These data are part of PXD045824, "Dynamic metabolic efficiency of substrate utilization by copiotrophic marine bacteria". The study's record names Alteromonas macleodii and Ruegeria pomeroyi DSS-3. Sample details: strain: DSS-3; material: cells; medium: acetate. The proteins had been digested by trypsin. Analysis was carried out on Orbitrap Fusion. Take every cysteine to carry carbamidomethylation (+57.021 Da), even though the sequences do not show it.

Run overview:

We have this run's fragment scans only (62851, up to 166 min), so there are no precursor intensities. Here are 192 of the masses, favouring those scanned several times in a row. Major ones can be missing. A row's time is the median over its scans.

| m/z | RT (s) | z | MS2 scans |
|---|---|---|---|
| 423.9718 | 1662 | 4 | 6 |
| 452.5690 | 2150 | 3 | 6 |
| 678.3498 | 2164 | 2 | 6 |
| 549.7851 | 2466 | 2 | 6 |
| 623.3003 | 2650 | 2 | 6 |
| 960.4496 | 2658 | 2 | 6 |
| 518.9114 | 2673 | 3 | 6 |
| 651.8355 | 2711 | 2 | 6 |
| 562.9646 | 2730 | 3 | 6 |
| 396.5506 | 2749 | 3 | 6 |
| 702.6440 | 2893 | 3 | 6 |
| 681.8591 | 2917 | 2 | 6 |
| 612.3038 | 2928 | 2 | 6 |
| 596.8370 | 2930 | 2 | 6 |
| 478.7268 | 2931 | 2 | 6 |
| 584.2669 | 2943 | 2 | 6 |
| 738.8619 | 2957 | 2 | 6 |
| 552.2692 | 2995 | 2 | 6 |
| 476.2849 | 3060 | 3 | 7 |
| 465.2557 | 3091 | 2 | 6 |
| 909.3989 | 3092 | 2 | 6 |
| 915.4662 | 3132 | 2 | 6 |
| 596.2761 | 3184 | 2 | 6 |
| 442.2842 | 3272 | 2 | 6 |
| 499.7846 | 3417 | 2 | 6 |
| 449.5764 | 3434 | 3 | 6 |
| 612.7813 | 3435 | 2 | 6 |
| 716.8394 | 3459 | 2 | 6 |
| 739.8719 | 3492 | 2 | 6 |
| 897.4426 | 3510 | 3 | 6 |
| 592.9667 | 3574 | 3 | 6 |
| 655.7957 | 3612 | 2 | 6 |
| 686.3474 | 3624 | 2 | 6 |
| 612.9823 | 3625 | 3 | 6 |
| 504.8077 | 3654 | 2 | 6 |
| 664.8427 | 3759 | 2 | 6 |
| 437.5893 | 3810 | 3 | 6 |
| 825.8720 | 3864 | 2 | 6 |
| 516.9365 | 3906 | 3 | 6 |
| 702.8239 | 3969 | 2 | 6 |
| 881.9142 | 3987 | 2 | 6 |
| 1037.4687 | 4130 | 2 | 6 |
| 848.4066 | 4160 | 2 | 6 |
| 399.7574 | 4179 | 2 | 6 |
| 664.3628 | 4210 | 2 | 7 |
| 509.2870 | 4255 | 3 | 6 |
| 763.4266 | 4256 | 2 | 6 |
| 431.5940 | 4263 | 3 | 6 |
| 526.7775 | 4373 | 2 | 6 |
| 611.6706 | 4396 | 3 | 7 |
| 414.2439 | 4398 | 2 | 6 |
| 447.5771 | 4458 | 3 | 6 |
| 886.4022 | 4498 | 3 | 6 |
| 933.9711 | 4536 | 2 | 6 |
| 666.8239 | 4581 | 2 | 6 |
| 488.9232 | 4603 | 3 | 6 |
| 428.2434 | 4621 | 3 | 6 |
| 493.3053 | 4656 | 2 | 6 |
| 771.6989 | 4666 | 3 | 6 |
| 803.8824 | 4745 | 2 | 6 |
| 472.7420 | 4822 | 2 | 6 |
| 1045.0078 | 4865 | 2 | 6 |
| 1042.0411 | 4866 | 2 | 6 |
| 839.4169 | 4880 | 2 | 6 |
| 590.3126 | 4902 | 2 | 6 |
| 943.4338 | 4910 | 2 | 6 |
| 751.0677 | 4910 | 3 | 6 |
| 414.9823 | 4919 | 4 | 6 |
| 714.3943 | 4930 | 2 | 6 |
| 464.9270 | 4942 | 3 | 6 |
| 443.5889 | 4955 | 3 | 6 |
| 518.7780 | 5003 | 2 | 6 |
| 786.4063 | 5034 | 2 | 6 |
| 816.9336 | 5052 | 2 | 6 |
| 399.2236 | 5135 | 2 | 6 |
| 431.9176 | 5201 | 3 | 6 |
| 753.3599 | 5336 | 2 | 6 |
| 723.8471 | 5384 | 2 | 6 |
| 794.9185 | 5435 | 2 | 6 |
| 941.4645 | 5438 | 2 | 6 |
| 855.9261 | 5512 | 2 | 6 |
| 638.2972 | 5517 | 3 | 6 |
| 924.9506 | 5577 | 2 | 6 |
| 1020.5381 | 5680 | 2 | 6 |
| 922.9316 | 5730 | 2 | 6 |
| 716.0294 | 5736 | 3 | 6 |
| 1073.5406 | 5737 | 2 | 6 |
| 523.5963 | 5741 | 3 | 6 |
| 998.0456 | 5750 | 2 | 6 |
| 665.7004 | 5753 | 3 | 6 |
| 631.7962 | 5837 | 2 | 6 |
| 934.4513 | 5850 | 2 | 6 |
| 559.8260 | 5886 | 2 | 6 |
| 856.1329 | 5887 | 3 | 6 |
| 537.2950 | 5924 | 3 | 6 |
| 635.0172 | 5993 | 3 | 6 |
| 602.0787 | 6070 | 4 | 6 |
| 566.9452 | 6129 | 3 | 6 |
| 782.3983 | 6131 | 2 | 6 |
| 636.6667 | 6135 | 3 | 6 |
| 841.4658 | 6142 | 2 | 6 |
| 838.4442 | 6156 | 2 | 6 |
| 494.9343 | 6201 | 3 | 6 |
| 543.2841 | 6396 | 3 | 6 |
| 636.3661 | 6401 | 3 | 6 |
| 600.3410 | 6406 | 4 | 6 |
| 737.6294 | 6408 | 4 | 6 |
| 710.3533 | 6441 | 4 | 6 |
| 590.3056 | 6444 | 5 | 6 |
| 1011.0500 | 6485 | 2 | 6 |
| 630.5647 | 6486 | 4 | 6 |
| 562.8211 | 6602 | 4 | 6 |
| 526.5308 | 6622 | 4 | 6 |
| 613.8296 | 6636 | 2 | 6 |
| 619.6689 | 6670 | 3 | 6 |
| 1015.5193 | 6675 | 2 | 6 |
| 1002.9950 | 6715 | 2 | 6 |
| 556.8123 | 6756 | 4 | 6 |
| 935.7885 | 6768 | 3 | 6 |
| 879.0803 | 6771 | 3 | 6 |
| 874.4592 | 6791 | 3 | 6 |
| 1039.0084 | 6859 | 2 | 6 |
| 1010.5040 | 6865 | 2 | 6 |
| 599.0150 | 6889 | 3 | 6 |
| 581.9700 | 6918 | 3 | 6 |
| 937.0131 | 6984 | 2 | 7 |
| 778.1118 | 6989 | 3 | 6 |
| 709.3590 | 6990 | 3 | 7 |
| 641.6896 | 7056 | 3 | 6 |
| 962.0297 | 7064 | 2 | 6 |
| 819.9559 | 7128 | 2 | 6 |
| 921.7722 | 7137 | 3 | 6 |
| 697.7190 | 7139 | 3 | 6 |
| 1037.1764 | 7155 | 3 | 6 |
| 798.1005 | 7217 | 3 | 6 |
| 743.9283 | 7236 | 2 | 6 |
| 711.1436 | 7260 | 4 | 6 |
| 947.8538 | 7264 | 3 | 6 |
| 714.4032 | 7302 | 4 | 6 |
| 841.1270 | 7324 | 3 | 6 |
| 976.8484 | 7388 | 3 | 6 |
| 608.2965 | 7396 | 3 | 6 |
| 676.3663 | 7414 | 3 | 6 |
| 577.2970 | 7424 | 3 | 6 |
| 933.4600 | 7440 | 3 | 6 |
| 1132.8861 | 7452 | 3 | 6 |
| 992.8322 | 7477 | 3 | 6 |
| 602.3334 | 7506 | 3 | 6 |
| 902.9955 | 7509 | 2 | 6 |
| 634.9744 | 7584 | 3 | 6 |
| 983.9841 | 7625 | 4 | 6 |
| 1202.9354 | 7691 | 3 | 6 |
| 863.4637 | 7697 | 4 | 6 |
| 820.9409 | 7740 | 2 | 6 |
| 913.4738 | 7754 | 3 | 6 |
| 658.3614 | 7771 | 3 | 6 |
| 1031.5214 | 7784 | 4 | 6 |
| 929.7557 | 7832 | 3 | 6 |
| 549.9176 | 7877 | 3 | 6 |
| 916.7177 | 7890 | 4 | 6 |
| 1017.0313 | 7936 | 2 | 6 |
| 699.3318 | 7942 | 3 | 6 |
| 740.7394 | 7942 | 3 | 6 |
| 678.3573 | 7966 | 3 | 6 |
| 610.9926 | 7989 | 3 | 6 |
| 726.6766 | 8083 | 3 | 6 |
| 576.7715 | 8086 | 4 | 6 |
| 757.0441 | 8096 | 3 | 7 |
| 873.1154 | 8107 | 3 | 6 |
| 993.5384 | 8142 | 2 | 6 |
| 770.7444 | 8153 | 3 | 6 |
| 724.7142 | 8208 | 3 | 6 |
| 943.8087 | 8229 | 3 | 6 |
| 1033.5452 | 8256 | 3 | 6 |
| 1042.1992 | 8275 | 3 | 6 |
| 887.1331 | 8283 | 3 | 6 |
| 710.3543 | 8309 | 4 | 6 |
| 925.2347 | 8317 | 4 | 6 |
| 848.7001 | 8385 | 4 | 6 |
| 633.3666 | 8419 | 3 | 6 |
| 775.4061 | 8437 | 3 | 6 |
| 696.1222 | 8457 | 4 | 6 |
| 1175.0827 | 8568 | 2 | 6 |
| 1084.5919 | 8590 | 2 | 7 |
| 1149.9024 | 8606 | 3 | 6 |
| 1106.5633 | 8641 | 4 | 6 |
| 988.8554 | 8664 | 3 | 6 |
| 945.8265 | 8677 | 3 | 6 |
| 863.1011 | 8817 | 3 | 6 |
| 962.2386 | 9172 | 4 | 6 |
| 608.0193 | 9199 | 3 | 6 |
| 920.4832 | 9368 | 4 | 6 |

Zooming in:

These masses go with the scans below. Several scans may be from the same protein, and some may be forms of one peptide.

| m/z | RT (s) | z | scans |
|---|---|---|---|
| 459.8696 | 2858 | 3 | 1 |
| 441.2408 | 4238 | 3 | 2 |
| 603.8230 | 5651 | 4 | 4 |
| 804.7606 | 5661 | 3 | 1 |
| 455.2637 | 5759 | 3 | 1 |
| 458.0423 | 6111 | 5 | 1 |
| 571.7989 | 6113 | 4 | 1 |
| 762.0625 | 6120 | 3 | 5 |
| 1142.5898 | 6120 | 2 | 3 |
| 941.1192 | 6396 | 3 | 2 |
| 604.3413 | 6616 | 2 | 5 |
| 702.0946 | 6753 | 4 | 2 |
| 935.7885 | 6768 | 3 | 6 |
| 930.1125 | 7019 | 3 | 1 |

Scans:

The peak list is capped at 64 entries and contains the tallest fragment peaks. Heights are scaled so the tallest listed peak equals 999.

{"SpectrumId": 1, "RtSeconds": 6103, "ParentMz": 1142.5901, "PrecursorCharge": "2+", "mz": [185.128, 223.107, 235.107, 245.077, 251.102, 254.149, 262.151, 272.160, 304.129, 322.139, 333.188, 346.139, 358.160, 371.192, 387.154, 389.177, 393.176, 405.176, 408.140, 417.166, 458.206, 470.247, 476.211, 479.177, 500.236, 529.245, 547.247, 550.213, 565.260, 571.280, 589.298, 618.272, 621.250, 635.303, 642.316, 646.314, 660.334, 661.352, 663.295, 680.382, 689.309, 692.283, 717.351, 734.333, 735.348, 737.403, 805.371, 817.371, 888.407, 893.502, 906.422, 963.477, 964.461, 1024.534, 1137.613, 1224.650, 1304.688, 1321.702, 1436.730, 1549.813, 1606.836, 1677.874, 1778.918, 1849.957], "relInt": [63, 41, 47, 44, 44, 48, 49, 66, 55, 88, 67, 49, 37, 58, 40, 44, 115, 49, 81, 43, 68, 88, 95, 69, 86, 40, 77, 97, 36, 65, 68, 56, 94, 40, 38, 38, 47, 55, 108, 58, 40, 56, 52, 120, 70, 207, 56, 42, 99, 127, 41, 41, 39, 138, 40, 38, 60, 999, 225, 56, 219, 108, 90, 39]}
Matches: {"IASYATAGLDPSIMGVGPIHASR": "high, 99%"}
Protein: Acetyl-CoA acetyltransferase (phbA, Q5LXA8)
Labelled peaks:
* 262.151 = y2
* 333.188 = y3
* 470.247 = y4
* 680.382 = y6
* 737.403 = y7
* 893.502 = y9
* 1024.534 = y10
* 1137.613 = y11
* 1224.650 = y12
* 1321.702 = y13
* 661.352 = y13^2
* 1436.730 = y14
* 1549.813 = y15
* 1606.836 = y16
* 1677.874 = y17
* 1778.918 = y18
* 1849.957 = y19
* 185.128 = b2
* 272.160 = b3
* 963.477 = b10
* 1304.688 = y13-NH3
* 254.149 = b3-H2O
* 589.298 = b6-H2O
* 660.334 = b7-H2O
* 717.351 = b8-H2O
* 223.107 = internal SY-CO
* 235.107 = internal YA
* 251.102 = internal SY
* 304.129 = internal ASY-H2O
* 322.139 = internal ASY
* 393.176 = internal ASYA

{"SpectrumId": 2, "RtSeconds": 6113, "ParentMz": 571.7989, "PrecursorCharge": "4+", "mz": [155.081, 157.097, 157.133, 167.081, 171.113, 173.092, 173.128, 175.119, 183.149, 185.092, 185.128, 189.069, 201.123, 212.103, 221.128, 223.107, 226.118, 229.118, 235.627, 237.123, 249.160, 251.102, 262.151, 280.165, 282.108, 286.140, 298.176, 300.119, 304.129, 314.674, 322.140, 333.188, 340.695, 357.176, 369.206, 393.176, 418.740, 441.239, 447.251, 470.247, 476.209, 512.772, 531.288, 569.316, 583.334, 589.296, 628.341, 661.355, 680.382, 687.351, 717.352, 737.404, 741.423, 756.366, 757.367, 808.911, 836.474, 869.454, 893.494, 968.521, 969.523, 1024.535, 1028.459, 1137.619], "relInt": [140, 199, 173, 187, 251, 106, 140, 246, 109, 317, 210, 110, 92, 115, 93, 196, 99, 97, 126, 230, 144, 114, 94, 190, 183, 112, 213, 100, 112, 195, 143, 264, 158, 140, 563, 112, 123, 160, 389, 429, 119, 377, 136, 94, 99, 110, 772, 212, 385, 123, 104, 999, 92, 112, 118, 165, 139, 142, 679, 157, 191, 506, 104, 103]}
The same neutral mass as scan 1, at another charge and at about the same time. Recurring here: scan 1's y3, y4, y6, y7, y9, y10, y11 and y13^2.
Matches: {"IASYATAGLDPSIMGVGPIHASR": "high, 99%"}
Protein: Acetyl-CoA acetyltransferase (phbA, Q5LXA8)
Labelled peaks:
* 175.119 = y1
* 262.151 = y2
* 333.188 = y3
* 470.247 = y4
* 235.627 = y4^2
* 583.334 = y5
* 680.382 = y6
* 340.695 = y6^2
* 737.404 = y7
* 369.206 = y7^2
* 836.474 = y8
* 418.740 = y8^2
* 893.494 = y9
* 447.251 = y9^2
* 1024.535 = y10
* 512.772 = y10^2
* 1137.619 = y11
* 569.316 = y11^2
* 661.355 = y13^2
* 441.239 = y13^3
* 185.128 = b2
* 589.296 = b6-H2O
* 717.352 = b8-H2O
* 157.133 = a2
* 155.081 = internal GP
* 157.097 = internal GV
* 167.081 = internal PS-H2O
* 171.113 = internal GL
* 173.092 = internal AT
* 173.128 = internal SI-CO
* 185.092 = internal PS
* 189.069 = internal MG
* 201.123 = internal SI
* 223.107 = internal SY-CO
* 229.118 = internal LD
* 251.102 = internal SY
* 280.165 = internal PSI-H2O
* 282.108 = internal DPS-H2O
* 286.140 = internal GLD
* 298.176 = internal PSI
* 300.119 = internal DPS
* 304.129 = internal ASY-H2O
* 322.140 = internal ASY
* 357.176 = internal AGLD
* 393.176 = internal ASYA

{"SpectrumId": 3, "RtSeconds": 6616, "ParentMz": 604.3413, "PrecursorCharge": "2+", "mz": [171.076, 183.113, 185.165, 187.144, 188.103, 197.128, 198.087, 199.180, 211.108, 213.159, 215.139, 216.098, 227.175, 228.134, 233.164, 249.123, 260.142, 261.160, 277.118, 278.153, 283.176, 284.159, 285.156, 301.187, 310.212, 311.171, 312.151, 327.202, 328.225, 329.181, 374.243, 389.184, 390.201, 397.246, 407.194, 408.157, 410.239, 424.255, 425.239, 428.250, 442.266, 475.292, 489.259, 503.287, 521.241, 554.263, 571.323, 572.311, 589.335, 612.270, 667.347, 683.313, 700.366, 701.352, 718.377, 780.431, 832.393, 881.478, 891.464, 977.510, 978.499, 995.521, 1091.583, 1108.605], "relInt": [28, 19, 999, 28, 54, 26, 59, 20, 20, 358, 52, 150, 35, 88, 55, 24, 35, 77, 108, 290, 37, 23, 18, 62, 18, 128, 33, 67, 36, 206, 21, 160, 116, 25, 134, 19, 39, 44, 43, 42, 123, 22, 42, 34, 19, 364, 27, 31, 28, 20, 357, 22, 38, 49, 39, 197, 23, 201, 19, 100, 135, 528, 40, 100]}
Matches: {"VLNTLLFEMK": "high, 99%"}
Protein: Acetyl-CoA acetyltransferase (phbA, Q5LXA8)
Labelled peaks:
* 278.153 = y2
* 407.194 = y3
* 554.263 = y4
* 667.347 = y5
* 780.431 = y6
* 881.478 = y7
* 995.521 = y8
* 1108.605 = y9
* 213.159 = b2
* 327.202 = b3
* 428.250 = b4
* 260.142 = y2-H2O
* 389.184 = y3-H2O
* 977.510 = y8-H2O
* 978.499 = y8-NH3
* 489.259 = y8-H2O^2
* 1091.583 = y9-NH3
* 410.239 = b4-H2O
* 185.165 = a2
* 187.144 = internal TL-CO
* 188.103 = internal NT-CO
* 197.128 = internal TL-H2O
* 198.087 = internal NT-H2O
* 199.180 = internal LL-CO
* 215.139 = internal TL
* 216.098 = internal NT
* 227.175 = internal LL
* 228.134 = internal LN
* 233.164 = internal LF-CO
* 249.123 = internal FE-CO
* 261.160 = internal LF
* 277.118 = internal FE
* 310.212 = internal TLL-H2O
* 311.171 = internal LNT-H2O
* 328.225 = internal TLL
* 329.181 = internal LNT
* 374.243 = internal LLF
* 390.201 = internal LFE
* 408.157 = internal FEM
* 442.266 = internal LNTL
* 475.292 = internal TLLF
* 503.287 = internal LLFE
* 521.241 = internal LFEM

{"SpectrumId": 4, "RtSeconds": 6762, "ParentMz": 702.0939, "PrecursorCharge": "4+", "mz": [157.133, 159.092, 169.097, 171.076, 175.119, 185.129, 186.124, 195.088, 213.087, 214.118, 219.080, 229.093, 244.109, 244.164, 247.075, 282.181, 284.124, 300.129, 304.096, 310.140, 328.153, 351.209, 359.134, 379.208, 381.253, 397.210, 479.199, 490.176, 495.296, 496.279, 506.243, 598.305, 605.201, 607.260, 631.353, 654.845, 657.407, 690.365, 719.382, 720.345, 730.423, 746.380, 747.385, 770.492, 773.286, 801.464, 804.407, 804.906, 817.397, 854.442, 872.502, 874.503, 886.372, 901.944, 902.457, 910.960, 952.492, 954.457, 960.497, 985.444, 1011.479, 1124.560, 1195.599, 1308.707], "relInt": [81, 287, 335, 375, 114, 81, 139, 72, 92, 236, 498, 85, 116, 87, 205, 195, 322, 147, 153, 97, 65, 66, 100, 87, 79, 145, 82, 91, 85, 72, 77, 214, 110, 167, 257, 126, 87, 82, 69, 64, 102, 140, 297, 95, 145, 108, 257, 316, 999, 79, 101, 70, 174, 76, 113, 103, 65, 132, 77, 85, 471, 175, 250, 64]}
Matches: {"DMGWDPAIVNVNGGAIAIGHPIGASGCR": "high, 99%"}
Protein: Acetyl-CoA acetyltransferase (phbA, Q5LXA8)
Labelled peaks:
* 175.119 = y1
* 479.199 = y4
* 607.260 = y6
* 720.345 = y7
* 817.397 = y8
* 954.457 = y9
* 1011.479 = y10
* 506.243 = y10^2
* 1124.560 = y11
* 1195.599 = y12
* 598.305 = y12^2
* 654.845 = y13^2
* 690.365 = y14^2
* 747.385 = y16^2
* 804.407 = y17^2
* 910.960 = y19^2
* 960.497 = y20^2
* 247.075 = b2
* 304.096 = b3
* 490.176 = b4
* 605.201 = b5
* 773.286 = b7
* 886.372 = b8
* 985.444 = b9
* 902.457 = y19-NH3^2
* 219.080 = a2
* 157.133 = internal AI-CO
* 169.097 = internal PA
* 185.129 = internal AI
* 186.124 = internal VN-CO
* 195.088 = internal GH
* 213.087 = internal DP
* 214.118 = internal VN
* 229.093 = internal NGG
* 244.109 = internal GW
* 282.181 = internal PAI
* 284.124 = internal DPA
* 300.129 = internal NGGA
* 359.134 = internal GWD
* 379.208 = internal AIGH
* 381.253 = internal PAIV
* 397.210 = internal DPAI
* 495.296 = internal PAIVN
* 159.092 = W immonium
* 804.906 = y17^2+i

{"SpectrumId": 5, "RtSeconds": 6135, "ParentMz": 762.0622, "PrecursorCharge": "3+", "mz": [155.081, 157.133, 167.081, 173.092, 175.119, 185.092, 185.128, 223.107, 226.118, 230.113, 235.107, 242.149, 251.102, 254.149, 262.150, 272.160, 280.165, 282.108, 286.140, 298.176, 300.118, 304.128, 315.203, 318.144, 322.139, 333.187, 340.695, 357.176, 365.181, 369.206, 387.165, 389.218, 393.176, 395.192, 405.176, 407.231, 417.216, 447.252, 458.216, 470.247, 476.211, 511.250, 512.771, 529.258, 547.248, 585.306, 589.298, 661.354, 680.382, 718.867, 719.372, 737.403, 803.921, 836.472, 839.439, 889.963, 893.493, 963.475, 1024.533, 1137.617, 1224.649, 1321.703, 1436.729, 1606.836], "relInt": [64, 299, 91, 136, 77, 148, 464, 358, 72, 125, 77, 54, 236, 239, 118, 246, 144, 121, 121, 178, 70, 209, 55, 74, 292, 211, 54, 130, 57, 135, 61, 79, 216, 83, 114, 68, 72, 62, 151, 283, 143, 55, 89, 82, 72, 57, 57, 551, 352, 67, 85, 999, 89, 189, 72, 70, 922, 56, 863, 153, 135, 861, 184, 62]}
Same neutral mass as scan 1, at another charge. The peaks in common include that scan's y9, y10, y11, y12, y13, y13^2, y14 and y16.
Matches: {"IASYATAGLDPSIMGVGPIHASR": "high, 99%"}
Protein: Acetyl-CoA acetyltransferase (phbA, Q5LXA8)
Labelled peaks:
* 175.119 = y1
* 262.150 = y2
* 333.187 = y3
* 470.247 = y4
* 680.382 = y6
* 340.695 = y6^2
* 737.403 = y7
* 369.206 = y7^2
* 836.472 = y8
* 893.493 = y9
* 447.252 = y9^2
* 1024.533 = y10
* 512.771 = y10^2
* 1137.617 = y11
* 1224.649 = y12
* 1321.703 = y13
* 661.354 = y13^2
* 1436.729 = y14
* 718.867 = y14^2
* 1606.836 = y16
* 803.921 = y16^2
* 839.439 = y17^2
* 889.963 = y18^2
* 185.128 = b2
* 272.160 = b3
* 963.475 = b10
* 254.149 = b3-H2O
* 417.216 = b4-H2O
* 589.298 = b6-H2O
* 157.133 = a2
* 155.081 = internal GP
* 167.081 = internal PS-H2O
* 173.092 = internal AT
* 185.092 = internal PS
* 223.107 = internal SY-CO
* 230.113 = internal TAG
* 235.107 = internal YA
* 242.149 = internal AGL
* 251.102 = internal SY
* 280.165 = internal PSI-H2O
* 282.108 = internal DPS-H2O
* 286.140 = internal GLD
* 298.176 = internal PSI
* 300.118 = internal DPS
* 304.128 = internal ASY-H2O
* 322.139 = internal ASY
* 357.176 = internal AGLD
* 393.176 = internal ASYA
* 585.306 = internal PSIMGV
* 719.372 = y14^2+i

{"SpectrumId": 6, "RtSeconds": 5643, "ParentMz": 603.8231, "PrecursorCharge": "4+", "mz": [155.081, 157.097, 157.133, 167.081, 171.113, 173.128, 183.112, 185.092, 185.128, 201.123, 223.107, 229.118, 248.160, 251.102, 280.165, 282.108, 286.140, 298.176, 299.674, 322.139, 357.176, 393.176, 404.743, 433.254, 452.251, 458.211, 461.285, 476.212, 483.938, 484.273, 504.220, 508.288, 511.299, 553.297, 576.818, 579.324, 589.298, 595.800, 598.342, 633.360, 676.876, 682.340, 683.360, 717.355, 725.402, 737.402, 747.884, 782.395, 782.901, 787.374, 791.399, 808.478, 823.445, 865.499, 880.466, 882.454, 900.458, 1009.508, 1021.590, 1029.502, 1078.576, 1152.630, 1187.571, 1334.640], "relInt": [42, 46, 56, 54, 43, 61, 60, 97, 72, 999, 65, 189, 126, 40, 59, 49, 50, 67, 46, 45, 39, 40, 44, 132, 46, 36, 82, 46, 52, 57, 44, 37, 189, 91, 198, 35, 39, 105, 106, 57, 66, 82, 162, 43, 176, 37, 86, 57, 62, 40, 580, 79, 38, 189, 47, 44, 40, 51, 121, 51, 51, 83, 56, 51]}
Against scan 2, the neutral mass is about 128.10 Da heavier. The peaks in common include scan 2's b2. Moved by the same mass, divided by the ion's charge: that scan's y3 to 461.285 (y4 here), y4 to 598.342 (y5 here), y4^2 to 299.674 (y5^2 here), y6 to 808.478 (y7 here), y6^2 to 404.743 (y7^2 here).
Matches: {"IASYATAGLDPSIMGVGPIHASRK": "fairly high, 90%"}
Protein: Acetyl-CoA acetyltransferase (phbA, Q5LXA8)
Labelled peaks:
* 461.285 = y4
* 598.342 = y5
* 299.674 = y5^2
* 808.478 = y7
* 404.743 = y7^2
* 865.499 = y8
* 433.254 = y8^2
* 1021.590 = y10
* 511.299 = y10^2
* 1152.630 = y11
* 576.818 = y11^2
* 633.360 = y12^2
* 676.876 = y13^2
* 725.402 = y14^2
* 483.938 = y14^3
* 185.128 = b2
* 589.298 = b6-H2O
* 717.355 = b8-H2O
* 157.133 = a2
* 280.165 = internal PSI-H2O
* 286.140 = internal GLD
* 298.176 = internal PSI
* 322.139 = internal ASY
* 357.176 = internal AGLD
* 393.176 = internal ASYA
* 484.273 = y14^3+i

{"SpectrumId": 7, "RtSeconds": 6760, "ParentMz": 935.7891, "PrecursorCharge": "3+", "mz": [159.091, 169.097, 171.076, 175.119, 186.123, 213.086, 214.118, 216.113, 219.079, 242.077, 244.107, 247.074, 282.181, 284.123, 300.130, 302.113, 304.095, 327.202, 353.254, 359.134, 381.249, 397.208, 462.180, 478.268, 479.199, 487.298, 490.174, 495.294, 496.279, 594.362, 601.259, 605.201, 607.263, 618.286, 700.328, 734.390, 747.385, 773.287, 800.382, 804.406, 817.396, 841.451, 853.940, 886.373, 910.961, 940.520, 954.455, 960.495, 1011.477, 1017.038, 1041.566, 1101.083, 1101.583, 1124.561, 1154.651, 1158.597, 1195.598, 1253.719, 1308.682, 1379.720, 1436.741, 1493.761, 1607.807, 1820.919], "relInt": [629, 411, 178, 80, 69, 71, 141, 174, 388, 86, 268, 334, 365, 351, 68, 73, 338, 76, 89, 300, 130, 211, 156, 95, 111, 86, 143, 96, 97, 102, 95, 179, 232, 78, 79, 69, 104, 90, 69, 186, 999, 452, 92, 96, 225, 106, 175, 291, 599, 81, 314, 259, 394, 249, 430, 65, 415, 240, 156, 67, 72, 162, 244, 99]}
Same neutral mass as scan 4, at another charge and at about the same time. Recurring here: scan 4's y9, y10, y11, y12, y16^2, y17^2, y19^2 and y20^2.
Matches: {"DMGWDPAIVNVNGGAIAIGHPIGASGCR": "high, 99%"}
Protein: Acetyl-CoA acetyltransferase (phbA, Q5LXA8)
Labelled peaks:
* 175.119 = y1
* 479.199 = y4
* 607.263 = y6
* 817.396 = y8
* 954.455 = y9
* 1011.477 = y10
* 1124.561 = y11
* 1195.598 = y12
* 1308.682 = y13
* 1379.720 = y14
* 1436.741 = y15
* 1493.761 = y16
* 747.385 = y16^2
* 1607.807 = y17
* 804.406 = y17^2
* 853.940 = y18^2
* 1820.919 = y19
* 910.961 = y19^2
* 960.495 = y20^2
* 1017.038 = y21^2
* 1101.083 = y23^2
* 1158.597 = y24^2
* 247.074 = b2
* 304.095 = b3
* 490.174 = b4
* 605.201 = b5
* 773.287 = b7
* 886.373 = b8
* 462.180 = y4-NH3
* 219.079 = a2
* 169.097 = internal PA
* 186.123 = internal VN-CO
* 213.086 = internal DP
* 214.118 = internal VN
* 216.113 = internal GW-CO
* 244.107 = internal GW
* 282.181 = internal PAI
* 284.123 = internal DPA
* 300.130 = internal NGGA
* 302.113 = internal WD
* 327.202 = internal IVN
* 359.134 = internal GWD
* 381.249 = internal PAIV
* 397.208 = internal DPAI
* 495.294 = internal PAIVN
* 594.362 = internal PAIVNV
* 159.091 = W immonium
* 1101.583 = y23^2+i

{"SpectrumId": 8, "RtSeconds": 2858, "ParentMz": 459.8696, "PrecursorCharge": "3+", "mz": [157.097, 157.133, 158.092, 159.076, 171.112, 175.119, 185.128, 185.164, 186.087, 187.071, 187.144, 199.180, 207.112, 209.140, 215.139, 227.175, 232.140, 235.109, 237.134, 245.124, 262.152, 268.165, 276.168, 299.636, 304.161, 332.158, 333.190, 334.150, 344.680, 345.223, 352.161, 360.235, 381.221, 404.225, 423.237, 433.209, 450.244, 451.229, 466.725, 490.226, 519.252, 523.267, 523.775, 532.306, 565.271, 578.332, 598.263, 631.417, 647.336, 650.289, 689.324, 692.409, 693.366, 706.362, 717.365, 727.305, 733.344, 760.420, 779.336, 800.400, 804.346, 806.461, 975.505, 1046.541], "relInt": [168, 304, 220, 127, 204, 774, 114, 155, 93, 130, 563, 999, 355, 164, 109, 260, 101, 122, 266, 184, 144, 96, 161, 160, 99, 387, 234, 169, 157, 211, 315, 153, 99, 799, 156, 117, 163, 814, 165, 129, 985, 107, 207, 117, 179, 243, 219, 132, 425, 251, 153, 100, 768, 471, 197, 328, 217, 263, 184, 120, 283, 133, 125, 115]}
Matches: none found

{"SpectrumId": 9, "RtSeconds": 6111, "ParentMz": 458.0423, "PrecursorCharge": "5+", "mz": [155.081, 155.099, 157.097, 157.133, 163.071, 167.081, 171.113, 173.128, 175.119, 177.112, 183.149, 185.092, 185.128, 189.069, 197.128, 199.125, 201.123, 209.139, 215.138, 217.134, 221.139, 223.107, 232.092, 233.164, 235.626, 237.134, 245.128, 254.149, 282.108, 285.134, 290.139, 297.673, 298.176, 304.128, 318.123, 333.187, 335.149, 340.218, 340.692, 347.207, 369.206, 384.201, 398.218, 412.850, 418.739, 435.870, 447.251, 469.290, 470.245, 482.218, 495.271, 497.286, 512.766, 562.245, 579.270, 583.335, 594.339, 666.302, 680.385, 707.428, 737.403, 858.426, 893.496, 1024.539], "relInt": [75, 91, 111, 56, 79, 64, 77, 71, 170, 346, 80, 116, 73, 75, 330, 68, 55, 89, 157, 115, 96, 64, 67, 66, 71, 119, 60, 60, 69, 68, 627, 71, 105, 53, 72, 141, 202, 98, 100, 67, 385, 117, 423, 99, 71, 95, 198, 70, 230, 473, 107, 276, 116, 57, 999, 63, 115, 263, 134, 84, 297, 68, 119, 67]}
Matches: {"IASYATAGLDPSIMGVGPIHASR picked at isotope +2": "fairly high, 90%"}
Protein: Acetyl-CoA acetyltransferase (phbA, Q5LXA8)
Labelled peaks:
* 175.119 = y1
* 333.187 = y3
* 470.245 = y4
* 235.626 = y4^2
* 583.335 = y5
* 680.385 = y6
* 340.692 = y6^2
* 737.403 = y7
* 369.206 = y7^2
* 418.739 = y8^2
* 893.496 = y9
* 447.251 = y9^2
* 1024.539 = y10
* 512.766 = y10^2
* 185.128 = b2
* 254.149 = b3-H2O
* 157.133 = a2
* 298.176 = internal PSI

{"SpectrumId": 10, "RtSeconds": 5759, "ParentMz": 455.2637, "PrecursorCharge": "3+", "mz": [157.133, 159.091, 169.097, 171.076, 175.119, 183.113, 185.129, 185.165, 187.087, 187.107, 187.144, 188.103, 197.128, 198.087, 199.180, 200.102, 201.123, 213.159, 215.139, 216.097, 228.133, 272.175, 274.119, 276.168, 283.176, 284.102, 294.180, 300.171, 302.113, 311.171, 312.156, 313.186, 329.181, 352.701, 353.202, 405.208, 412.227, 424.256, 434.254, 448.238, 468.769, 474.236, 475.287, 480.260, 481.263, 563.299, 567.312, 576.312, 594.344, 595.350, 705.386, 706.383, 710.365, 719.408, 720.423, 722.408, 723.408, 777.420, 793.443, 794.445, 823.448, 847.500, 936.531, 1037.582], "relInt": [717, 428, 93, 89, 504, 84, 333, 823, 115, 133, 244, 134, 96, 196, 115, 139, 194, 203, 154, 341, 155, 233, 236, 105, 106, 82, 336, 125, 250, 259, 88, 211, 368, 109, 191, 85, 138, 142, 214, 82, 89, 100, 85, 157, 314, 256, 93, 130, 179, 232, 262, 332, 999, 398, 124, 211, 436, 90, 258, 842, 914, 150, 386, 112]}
Against scan 3, the neutral mass is about 156.10 Da heavier. Recurring here: that scan's b2. Moved by the same mass: that scan's y2 to 434.254 (y3 here), y3 to 563.299 (y4 here), y4 to 710.365 (y5 here), y5 to 823.448 (y6 here), y6 to 936.531 (y7 here).
Matches: {"VLNTLLFEMKR": "high, 99%"}
Protein: Acetyl-CoA acetyltransferase (phbA, Q5LXA8)
Labelled peaks:
* 175.119 = y1
* 434.254 = y3
* 563.299 = y4
* 710.365 = y5
* 823.448 = y6
* 412.227 = y6^2
* 936.531 = y7
* 468.769 = y7^2
* 1037.582 = y8
* 576.312 = y9^2
* 213.159 = b2
* 567.312 = y9-H2O^2
* 185.165 = a2
* 311.171 = internal LNT-H2O
* 329.181 = internal LNT

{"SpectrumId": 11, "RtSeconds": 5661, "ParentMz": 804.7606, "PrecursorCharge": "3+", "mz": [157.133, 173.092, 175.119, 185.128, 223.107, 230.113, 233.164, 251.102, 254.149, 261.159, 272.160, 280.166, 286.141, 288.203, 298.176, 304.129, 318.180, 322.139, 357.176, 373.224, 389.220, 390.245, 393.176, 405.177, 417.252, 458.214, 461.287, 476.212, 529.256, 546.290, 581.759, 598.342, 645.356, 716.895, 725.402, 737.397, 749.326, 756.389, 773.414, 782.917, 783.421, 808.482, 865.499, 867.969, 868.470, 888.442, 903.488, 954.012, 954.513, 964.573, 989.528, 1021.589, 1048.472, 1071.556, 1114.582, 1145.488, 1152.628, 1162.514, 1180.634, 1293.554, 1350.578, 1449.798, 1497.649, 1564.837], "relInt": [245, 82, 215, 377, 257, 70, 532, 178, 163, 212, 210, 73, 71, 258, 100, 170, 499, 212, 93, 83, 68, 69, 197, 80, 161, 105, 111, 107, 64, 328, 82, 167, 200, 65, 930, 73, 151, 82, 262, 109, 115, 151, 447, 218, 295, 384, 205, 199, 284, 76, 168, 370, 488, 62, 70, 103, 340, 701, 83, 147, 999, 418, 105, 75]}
The same neutral mass as scan 6, in a different charge state and at about the same time. Shared peaks include scan 6's b2, y4, y5, y7, y8, y10, y11 and y14^2.
Matches: {"IASYATAGLDPSIMGVGPIHASRK": "high, 99%"}
Protein: Acetyl-CoA acetyltransferase (phbA, Q5LXA8)
Labelled peaks:
* 390.245 = y3
* 461.287 = y4
* 598.342 = y5
* 808.482 = y7
* 865.499 = y8
* 964.573 = y9
* 1021.589 = y10
* 1152.628 = y11
* 1449.798 = y14
* 725.402 = y14^2
* 1564.837 = y15
* 782.917 = y15^2
* 867.969 = y17^2
* 903.488 = y18^2
* 954.012 = y19^2
* 989.528 = y20^2
* 1114.582 = y22^2
* 185.128 = b2
* 272.160 = b3
* 716.895 = y14-NH3^2
* 254.149 = b3-H2O
* 157.133 = a2
* 230.113 = internal TAG
* 280.166 = internal PSI-H2O
* 286.141 = internal GLD
* 298.176 = internal PSI
* 304.129 = internal ASY-H2O
* 322.139 = internal ASY
* 357.176 = internal AGLD
* 393.176 = internal ASYA
* 783.421 = y15^2+i
* 868.470 = y17^2+i
* 954.513 = y19^2+i

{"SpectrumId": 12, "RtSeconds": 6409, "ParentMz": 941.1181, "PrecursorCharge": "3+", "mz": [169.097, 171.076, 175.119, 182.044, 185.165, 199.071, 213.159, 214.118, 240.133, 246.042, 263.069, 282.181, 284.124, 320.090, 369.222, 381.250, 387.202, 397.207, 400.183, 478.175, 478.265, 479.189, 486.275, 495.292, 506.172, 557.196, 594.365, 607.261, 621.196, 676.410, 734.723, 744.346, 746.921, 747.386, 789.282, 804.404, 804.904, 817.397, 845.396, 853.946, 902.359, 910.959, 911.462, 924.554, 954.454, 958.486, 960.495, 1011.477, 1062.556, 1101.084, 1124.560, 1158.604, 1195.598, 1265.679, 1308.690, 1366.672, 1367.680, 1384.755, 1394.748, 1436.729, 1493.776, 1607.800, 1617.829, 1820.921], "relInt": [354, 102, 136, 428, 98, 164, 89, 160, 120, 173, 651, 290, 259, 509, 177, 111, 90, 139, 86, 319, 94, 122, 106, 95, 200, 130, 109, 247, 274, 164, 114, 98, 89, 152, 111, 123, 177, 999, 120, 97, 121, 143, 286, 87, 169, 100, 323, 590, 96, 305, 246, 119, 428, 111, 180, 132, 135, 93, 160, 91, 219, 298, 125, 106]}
Compared with scan 4, the neutral mass is about 15.99 Da heavier. Shared peaks include scan 4's y9, y10, y11, y12, y16^2, y17^2, y19^2 and y20^2. Shifted by that mass: scan 4's b3 to 320.090, b4 to 506.172, b5 to 621.196, b7 to 789.282, b8 to 902.359.
Matches: {"DM(ox)GWDPAIVNVNGGAIAIGHPIGASGCR": "high, 99%"}
Protein: Acetyl-CoA acetyltransferase (phbA, Q5LXA8)
Labelled peaks:
* 175.119 = y1
* 607.261 = y6
* 817.397 = y8
* 954.454 = y9
* 1011.477 = y10
* 1124.560 = y11
* 1195.598 = y12
* 1308.690 = y13
* 1436.729 = y15
* 1493.776 = y16
* 747.386 = y16^2
* 1607.800 = y17
* 804.404 = y17^2
* 853.946 = y18^2
* 1820.921 = y19
* 910.959 = y19^2
* 960.495 = y20^2
* 1101.084 = y23^2
* 1158.604 = y24^2
* 263.069 = b2
* 320.090 = b3
* 506.172 = b4
* 621.196 = b5
* 789.282 = b7
* 902.359 = b8
* 199.071 = b2-CH4SO
* 557.196 = b5-CH4SO
* 478.175 = a4
* 169.097 = internal PA
* 185.165 = internal IV-CO
* 213.159 = internal IV
* 214.118 = internal VN
* 282.181 = internal PAI
* 284.124 = internal DPA
* 381.250 = internal PAIV
* 397.207 = internal DPAI
* 495.292 = internal PAIVN
* 804.904 = y17^2+i
* 911.462 = y19^2+i

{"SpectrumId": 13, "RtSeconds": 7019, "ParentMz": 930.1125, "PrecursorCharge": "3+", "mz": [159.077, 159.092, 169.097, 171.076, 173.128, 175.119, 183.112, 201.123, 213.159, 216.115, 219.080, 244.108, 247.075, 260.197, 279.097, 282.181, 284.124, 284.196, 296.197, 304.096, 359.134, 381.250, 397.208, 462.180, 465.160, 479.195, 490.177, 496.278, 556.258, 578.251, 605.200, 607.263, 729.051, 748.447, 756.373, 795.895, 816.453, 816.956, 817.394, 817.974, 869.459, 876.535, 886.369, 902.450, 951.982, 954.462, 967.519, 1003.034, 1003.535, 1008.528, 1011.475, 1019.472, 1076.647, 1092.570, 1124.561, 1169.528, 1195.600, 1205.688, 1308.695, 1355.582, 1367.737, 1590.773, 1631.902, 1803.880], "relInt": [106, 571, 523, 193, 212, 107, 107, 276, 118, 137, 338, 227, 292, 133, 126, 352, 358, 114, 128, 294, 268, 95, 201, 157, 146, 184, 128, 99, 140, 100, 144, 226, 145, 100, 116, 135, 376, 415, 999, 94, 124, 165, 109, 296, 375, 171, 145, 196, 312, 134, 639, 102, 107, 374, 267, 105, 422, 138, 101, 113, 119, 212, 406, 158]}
Compared with scan 7, this peptide measures about 17.03 Da lighter. Recurring here: that scan's y4, y6, y8, y9, y10, y11, y12 and y13. Shifted by that mass, divided by the ion's charge: that scan's y17 to 1590.773, y17^2 to 795.895, y19 to 1803.880, y19^2 to 902.450, y20^2 to 951.982.
Matches: {"DMGWDPAIVNVN(-nh3)GGAIAIGHPIGASGCR": "medium, 70%", "something else": "very low, 30%"}
Protein: Acetyl-CoA acetyltransferase (phbA, Q5LXA8), if the peptide is right
Labelled peaks:
* 175.119 = y1
* 479.195 = y4
* 607.263 = y6
* 817.394 = y8
* 954.462 = y9
* 1011.475 = y10
* 1124.561 = y11
* 1195.600 = y12
* 1308.695 = y13
* 1590.773 = y17
* 795.895 = y17^2
* 1803.880 = y19
* 902.450 = y19^2
* 951.982 = y20^2
* 1008.528 = y21^2
* 1092.570 = y23^2
* 247.075 = b2
* 304.096 = b3
* 490.177 = b4
* 605.200 = b5
* 886.369 = b8
* 462.180 = y4-NH3
* 219.080 = a2
* 159.077 = internal AS
* 169.097 = internal PA
* 213.159 = internal IV
* 216.115 = internal GW-CO
* 244.108 = internal GW
* 282.181 = internal PAI
* 284.124 = internal DPA
* 284.196 = internal AIV
* 359.134 = internal GWD
* 381.250 = internal PAIV
* 397.208 = internal DPAI
* 159.092 = W immonium

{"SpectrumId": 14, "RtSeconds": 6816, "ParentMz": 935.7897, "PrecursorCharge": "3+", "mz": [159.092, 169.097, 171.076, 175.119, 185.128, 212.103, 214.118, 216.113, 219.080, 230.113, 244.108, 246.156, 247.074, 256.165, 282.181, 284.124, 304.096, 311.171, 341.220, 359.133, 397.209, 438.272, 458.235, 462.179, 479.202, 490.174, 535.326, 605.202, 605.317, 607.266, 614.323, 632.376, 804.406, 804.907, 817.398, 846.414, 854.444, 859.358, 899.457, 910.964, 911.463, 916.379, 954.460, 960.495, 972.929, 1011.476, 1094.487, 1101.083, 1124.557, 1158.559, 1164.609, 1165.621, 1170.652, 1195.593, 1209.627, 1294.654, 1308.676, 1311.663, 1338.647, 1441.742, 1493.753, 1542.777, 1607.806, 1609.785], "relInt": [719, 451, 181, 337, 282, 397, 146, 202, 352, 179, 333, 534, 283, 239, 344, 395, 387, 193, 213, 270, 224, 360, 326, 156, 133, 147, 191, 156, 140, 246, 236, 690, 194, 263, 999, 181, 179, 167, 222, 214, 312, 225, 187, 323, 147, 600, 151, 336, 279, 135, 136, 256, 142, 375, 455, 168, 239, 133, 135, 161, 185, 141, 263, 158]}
The same neutral mass as scan 4, in a different charge state. The peaks in common include that scan's y8, y9, y10, y11, y12, y17^2, y19^2 and y20^2.
Matches: {"DMGWDPAIVNVNGGAIAIGHPIGASGCR": "high, 99%"}
Protein: Acetyl-CoA acetyltransferase (phbA, Q5LXA8)
Labelled peaks:
* 175.119 = y1
* 479.202 = y4
* 607.266 = y6
* 817.398 = y8
* 954.460 = y9
* 1011.476 = y10
* 1124.557 = y11
* 1195.593 = y12
* 1308.676 = y13
* 1493.753 = y16
* 1607.806 = y17
* 804.406 = y17^2
* 910.964 = y19^2
* 960.495 = y20^2
* 1101.083 = y23^2
* 247.074 = b2
* 304.096 = b3
* 490.174 = b4
* 605.202 = b5
* 462.179 = y4-NH3
* 219.080 = a2
* 169.097 = internal PA
* 185.128 = internal AI
* 214.118 = internal VN
* 216.113 = internal GW-CO
* 244.108 = internal GW
* 256.165 = internal AIA
* 282.181 = internal PAI
* 284.124 = internal DPA
* 359.133 = internal GWD
* 397.209 = internal DPAI
* 159.092 = W immonium
* 804.907 = y17^2+i
* 911.463 = y19^2+i
Probable co-eluting peptide: TAAAQAANFPFCTIEPNVGEVGVPDAR (3+, m/z 934.79): y2 246.156, y4 458.235, y6 614.323, b9 846.414, y9 899.457, y12 1209.627

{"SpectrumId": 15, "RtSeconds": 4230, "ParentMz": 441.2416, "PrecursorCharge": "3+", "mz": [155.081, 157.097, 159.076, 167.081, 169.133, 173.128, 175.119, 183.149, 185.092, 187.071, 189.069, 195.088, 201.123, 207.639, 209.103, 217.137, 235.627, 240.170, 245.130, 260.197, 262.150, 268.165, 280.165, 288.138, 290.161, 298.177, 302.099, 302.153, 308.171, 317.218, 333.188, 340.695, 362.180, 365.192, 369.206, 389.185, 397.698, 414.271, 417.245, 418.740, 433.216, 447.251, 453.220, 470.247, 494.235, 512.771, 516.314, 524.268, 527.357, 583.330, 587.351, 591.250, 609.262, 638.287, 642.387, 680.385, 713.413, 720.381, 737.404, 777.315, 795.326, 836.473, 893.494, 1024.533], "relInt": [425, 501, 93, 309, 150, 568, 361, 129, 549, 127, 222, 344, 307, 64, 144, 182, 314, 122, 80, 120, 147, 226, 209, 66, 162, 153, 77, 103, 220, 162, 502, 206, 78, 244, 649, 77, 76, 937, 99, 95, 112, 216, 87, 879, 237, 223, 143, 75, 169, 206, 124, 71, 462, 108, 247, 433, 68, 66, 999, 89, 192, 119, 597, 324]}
Against scan 5, this peptide measures about 962.46 Da lighter. The peaks in common include scan 5's y6^2, y7, y7^2, y8, y9, y9^2, y10 and y10^2.
Matches: {"PSIMGVGPIHASR": "high, 99%"}
Protein: Acetyl-CoA acetyltransferase (phbA, Q5LXA8)
Labelled peaks:
* 175.119 = y1
* 262.150 = y2
* 333.188 = y3
* 470.247 = y4
* 235.627 = y4^2
* 583.330 = y5
* 680.385 = y6
* 340.695 = y6^2
* 737.404 = y7
* 369.206 = y7^2
* 836.473 = y8
* 418.740 = y8^2
* 893.494 = y9
* 447.251 = y9^2
* 1024.533 = y10
* 512.771 = y10^2
* 185.092 = b2
* 298.177 = b3
* 453.220 = y4-NH3
* 720.381 = y7-NH3
* 167.081 = b2-H2O
* 280.165 = b3-H2O
* 157.097 = a2
* 155.081 = internal GP
* 159.076 = internal AS
* 173.128 = internal SI-CO
* 189.069 = internal MG
* 201.123 = internal SI
* 209.103 = internal HA
* 217.137 = internal IM-CO
* 245.130 = internal IM
* 268.165 = internal GPI
* 288.138 = internal MGV
* 302.153 = internal IMG
* 389.185 = internal SIMG

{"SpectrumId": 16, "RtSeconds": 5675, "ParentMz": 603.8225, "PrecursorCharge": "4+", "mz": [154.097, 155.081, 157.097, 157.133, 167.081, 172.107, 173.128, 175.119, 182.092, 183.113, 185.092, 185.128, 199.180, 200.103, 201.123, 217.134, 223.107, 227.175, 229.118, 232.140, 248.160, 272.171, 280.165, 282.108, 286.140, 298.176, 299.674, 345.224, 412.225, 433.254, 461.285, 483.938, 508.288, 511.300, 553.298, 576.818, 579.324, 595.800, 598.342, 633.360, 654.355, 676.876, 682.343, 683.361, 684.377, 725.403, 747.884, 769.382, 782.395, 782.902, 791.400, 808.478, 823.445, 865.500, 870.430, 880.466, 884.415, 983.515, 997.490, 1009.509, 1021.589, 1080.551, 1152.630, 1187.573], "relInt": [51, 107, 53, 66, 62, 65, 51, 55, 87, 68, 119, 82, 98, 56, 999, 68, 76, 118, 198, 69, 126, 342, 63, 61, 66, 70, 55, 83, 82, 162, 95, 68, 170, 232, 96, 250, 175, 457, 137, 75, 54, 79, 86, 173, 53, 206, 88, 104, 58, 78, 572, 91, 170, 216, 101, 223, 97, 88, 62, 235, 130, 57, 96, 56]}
The same neutral mass as scan 11, at another charge and at about the same time. Shared peaks include scan 11's b2, y4, y5, y7, y8, y10, y11 and y14^2.
Matches: {"IASYATAGLDPSIMGVGPIHASRK": "fairly high, 90%"}
Protein: Acetyl-CoA acetyltransferase (phbA, Q5LXA8)
Labelled peaks:
* 461.285 = y4
* 598.342 = y5
* 299.674 = y5^2
* 808.478 = y7
* 865.500 = y8
* 433.254 = y8^2
* 1021.589 = y10
* 511.300 = y10^2
* 1152.630 = y11
* 576.818 = y11^2
* 633.360 = y12^2
* 676.876 = y13^2
* 725.403 = y14^2
* 483.938 = y14^3
* 185.128 = b2
* 157.133 = a2
* 280.165 = internal PSI-H2O
* 286.140 = internal GLD
* 298.176 = internal PSI
Probable co-eluting peptide: QAEGPFAYLGR (2+, m/z 604.81): y1 175.119, b2 200.103, y2 232.140, y3 345.224, y4 508.288, y5 579.324, y7 823.445, y8 880.466, y9 1009.509, y10 1080.551

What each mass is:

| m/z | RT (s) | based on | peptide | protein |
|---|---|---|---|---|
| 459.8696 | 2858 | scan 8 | no label | - |
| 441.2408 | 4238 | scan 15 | PSIMGVGPIHASR | phbA |
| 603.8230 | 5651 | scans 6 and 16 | IASYATAGLDPSIMGVGPIHASRK | phbA |
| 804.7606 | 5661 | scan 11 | IASYATAGLDPSIMGVGPIHASRK | phbA |
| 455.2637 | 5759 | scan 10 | VLNTLLFEMKR | phbA |
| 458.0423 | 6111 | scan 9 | IASYATAGLDPSIMGVGPIHASR picked at isotope +2 | phbA |
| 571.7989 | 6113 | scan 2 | IASYATAGLDPSIMGVGPIHASR | phbA |
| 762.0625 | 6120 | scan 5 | IASYATAGLDPSIMGVGPIHASR | phbA |
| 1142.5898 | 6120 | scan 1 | IASYATAGLDPSIMGVGPIHASR | phbA |
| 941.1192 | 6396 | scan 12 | DM(ox)GWDPAIVNVNGGAIAIGHPIGASGCR | phbA |
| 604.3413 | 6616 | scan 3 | VLNTLLFEMK | phbA |
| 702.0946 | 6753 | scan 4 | DMGWDPAIVNVNGGAIAIGHPIGASGCR | phbA |
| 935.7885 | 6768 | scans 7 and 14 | DMGWDPAIVNVNGGAIAIGHPIGASGCR | phbA |
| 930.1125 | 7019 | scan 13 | DMGWDPAIVNVN(-nh3)GGAIAIGHPIGASGCR (uncertain) | phbA, if the peptide is right |

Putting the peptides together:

- Scans 1, 2, 3, 4, 5, 6, 7, 9, 10, 11, 12, 14, 15 and 16: 6 peptides of Acetyl-CoA acetyltransferase (phbA, Q5LXA8). These scans cover residues 274-297 and 328-366 of its 391 residues. Scan 13 may belong here too.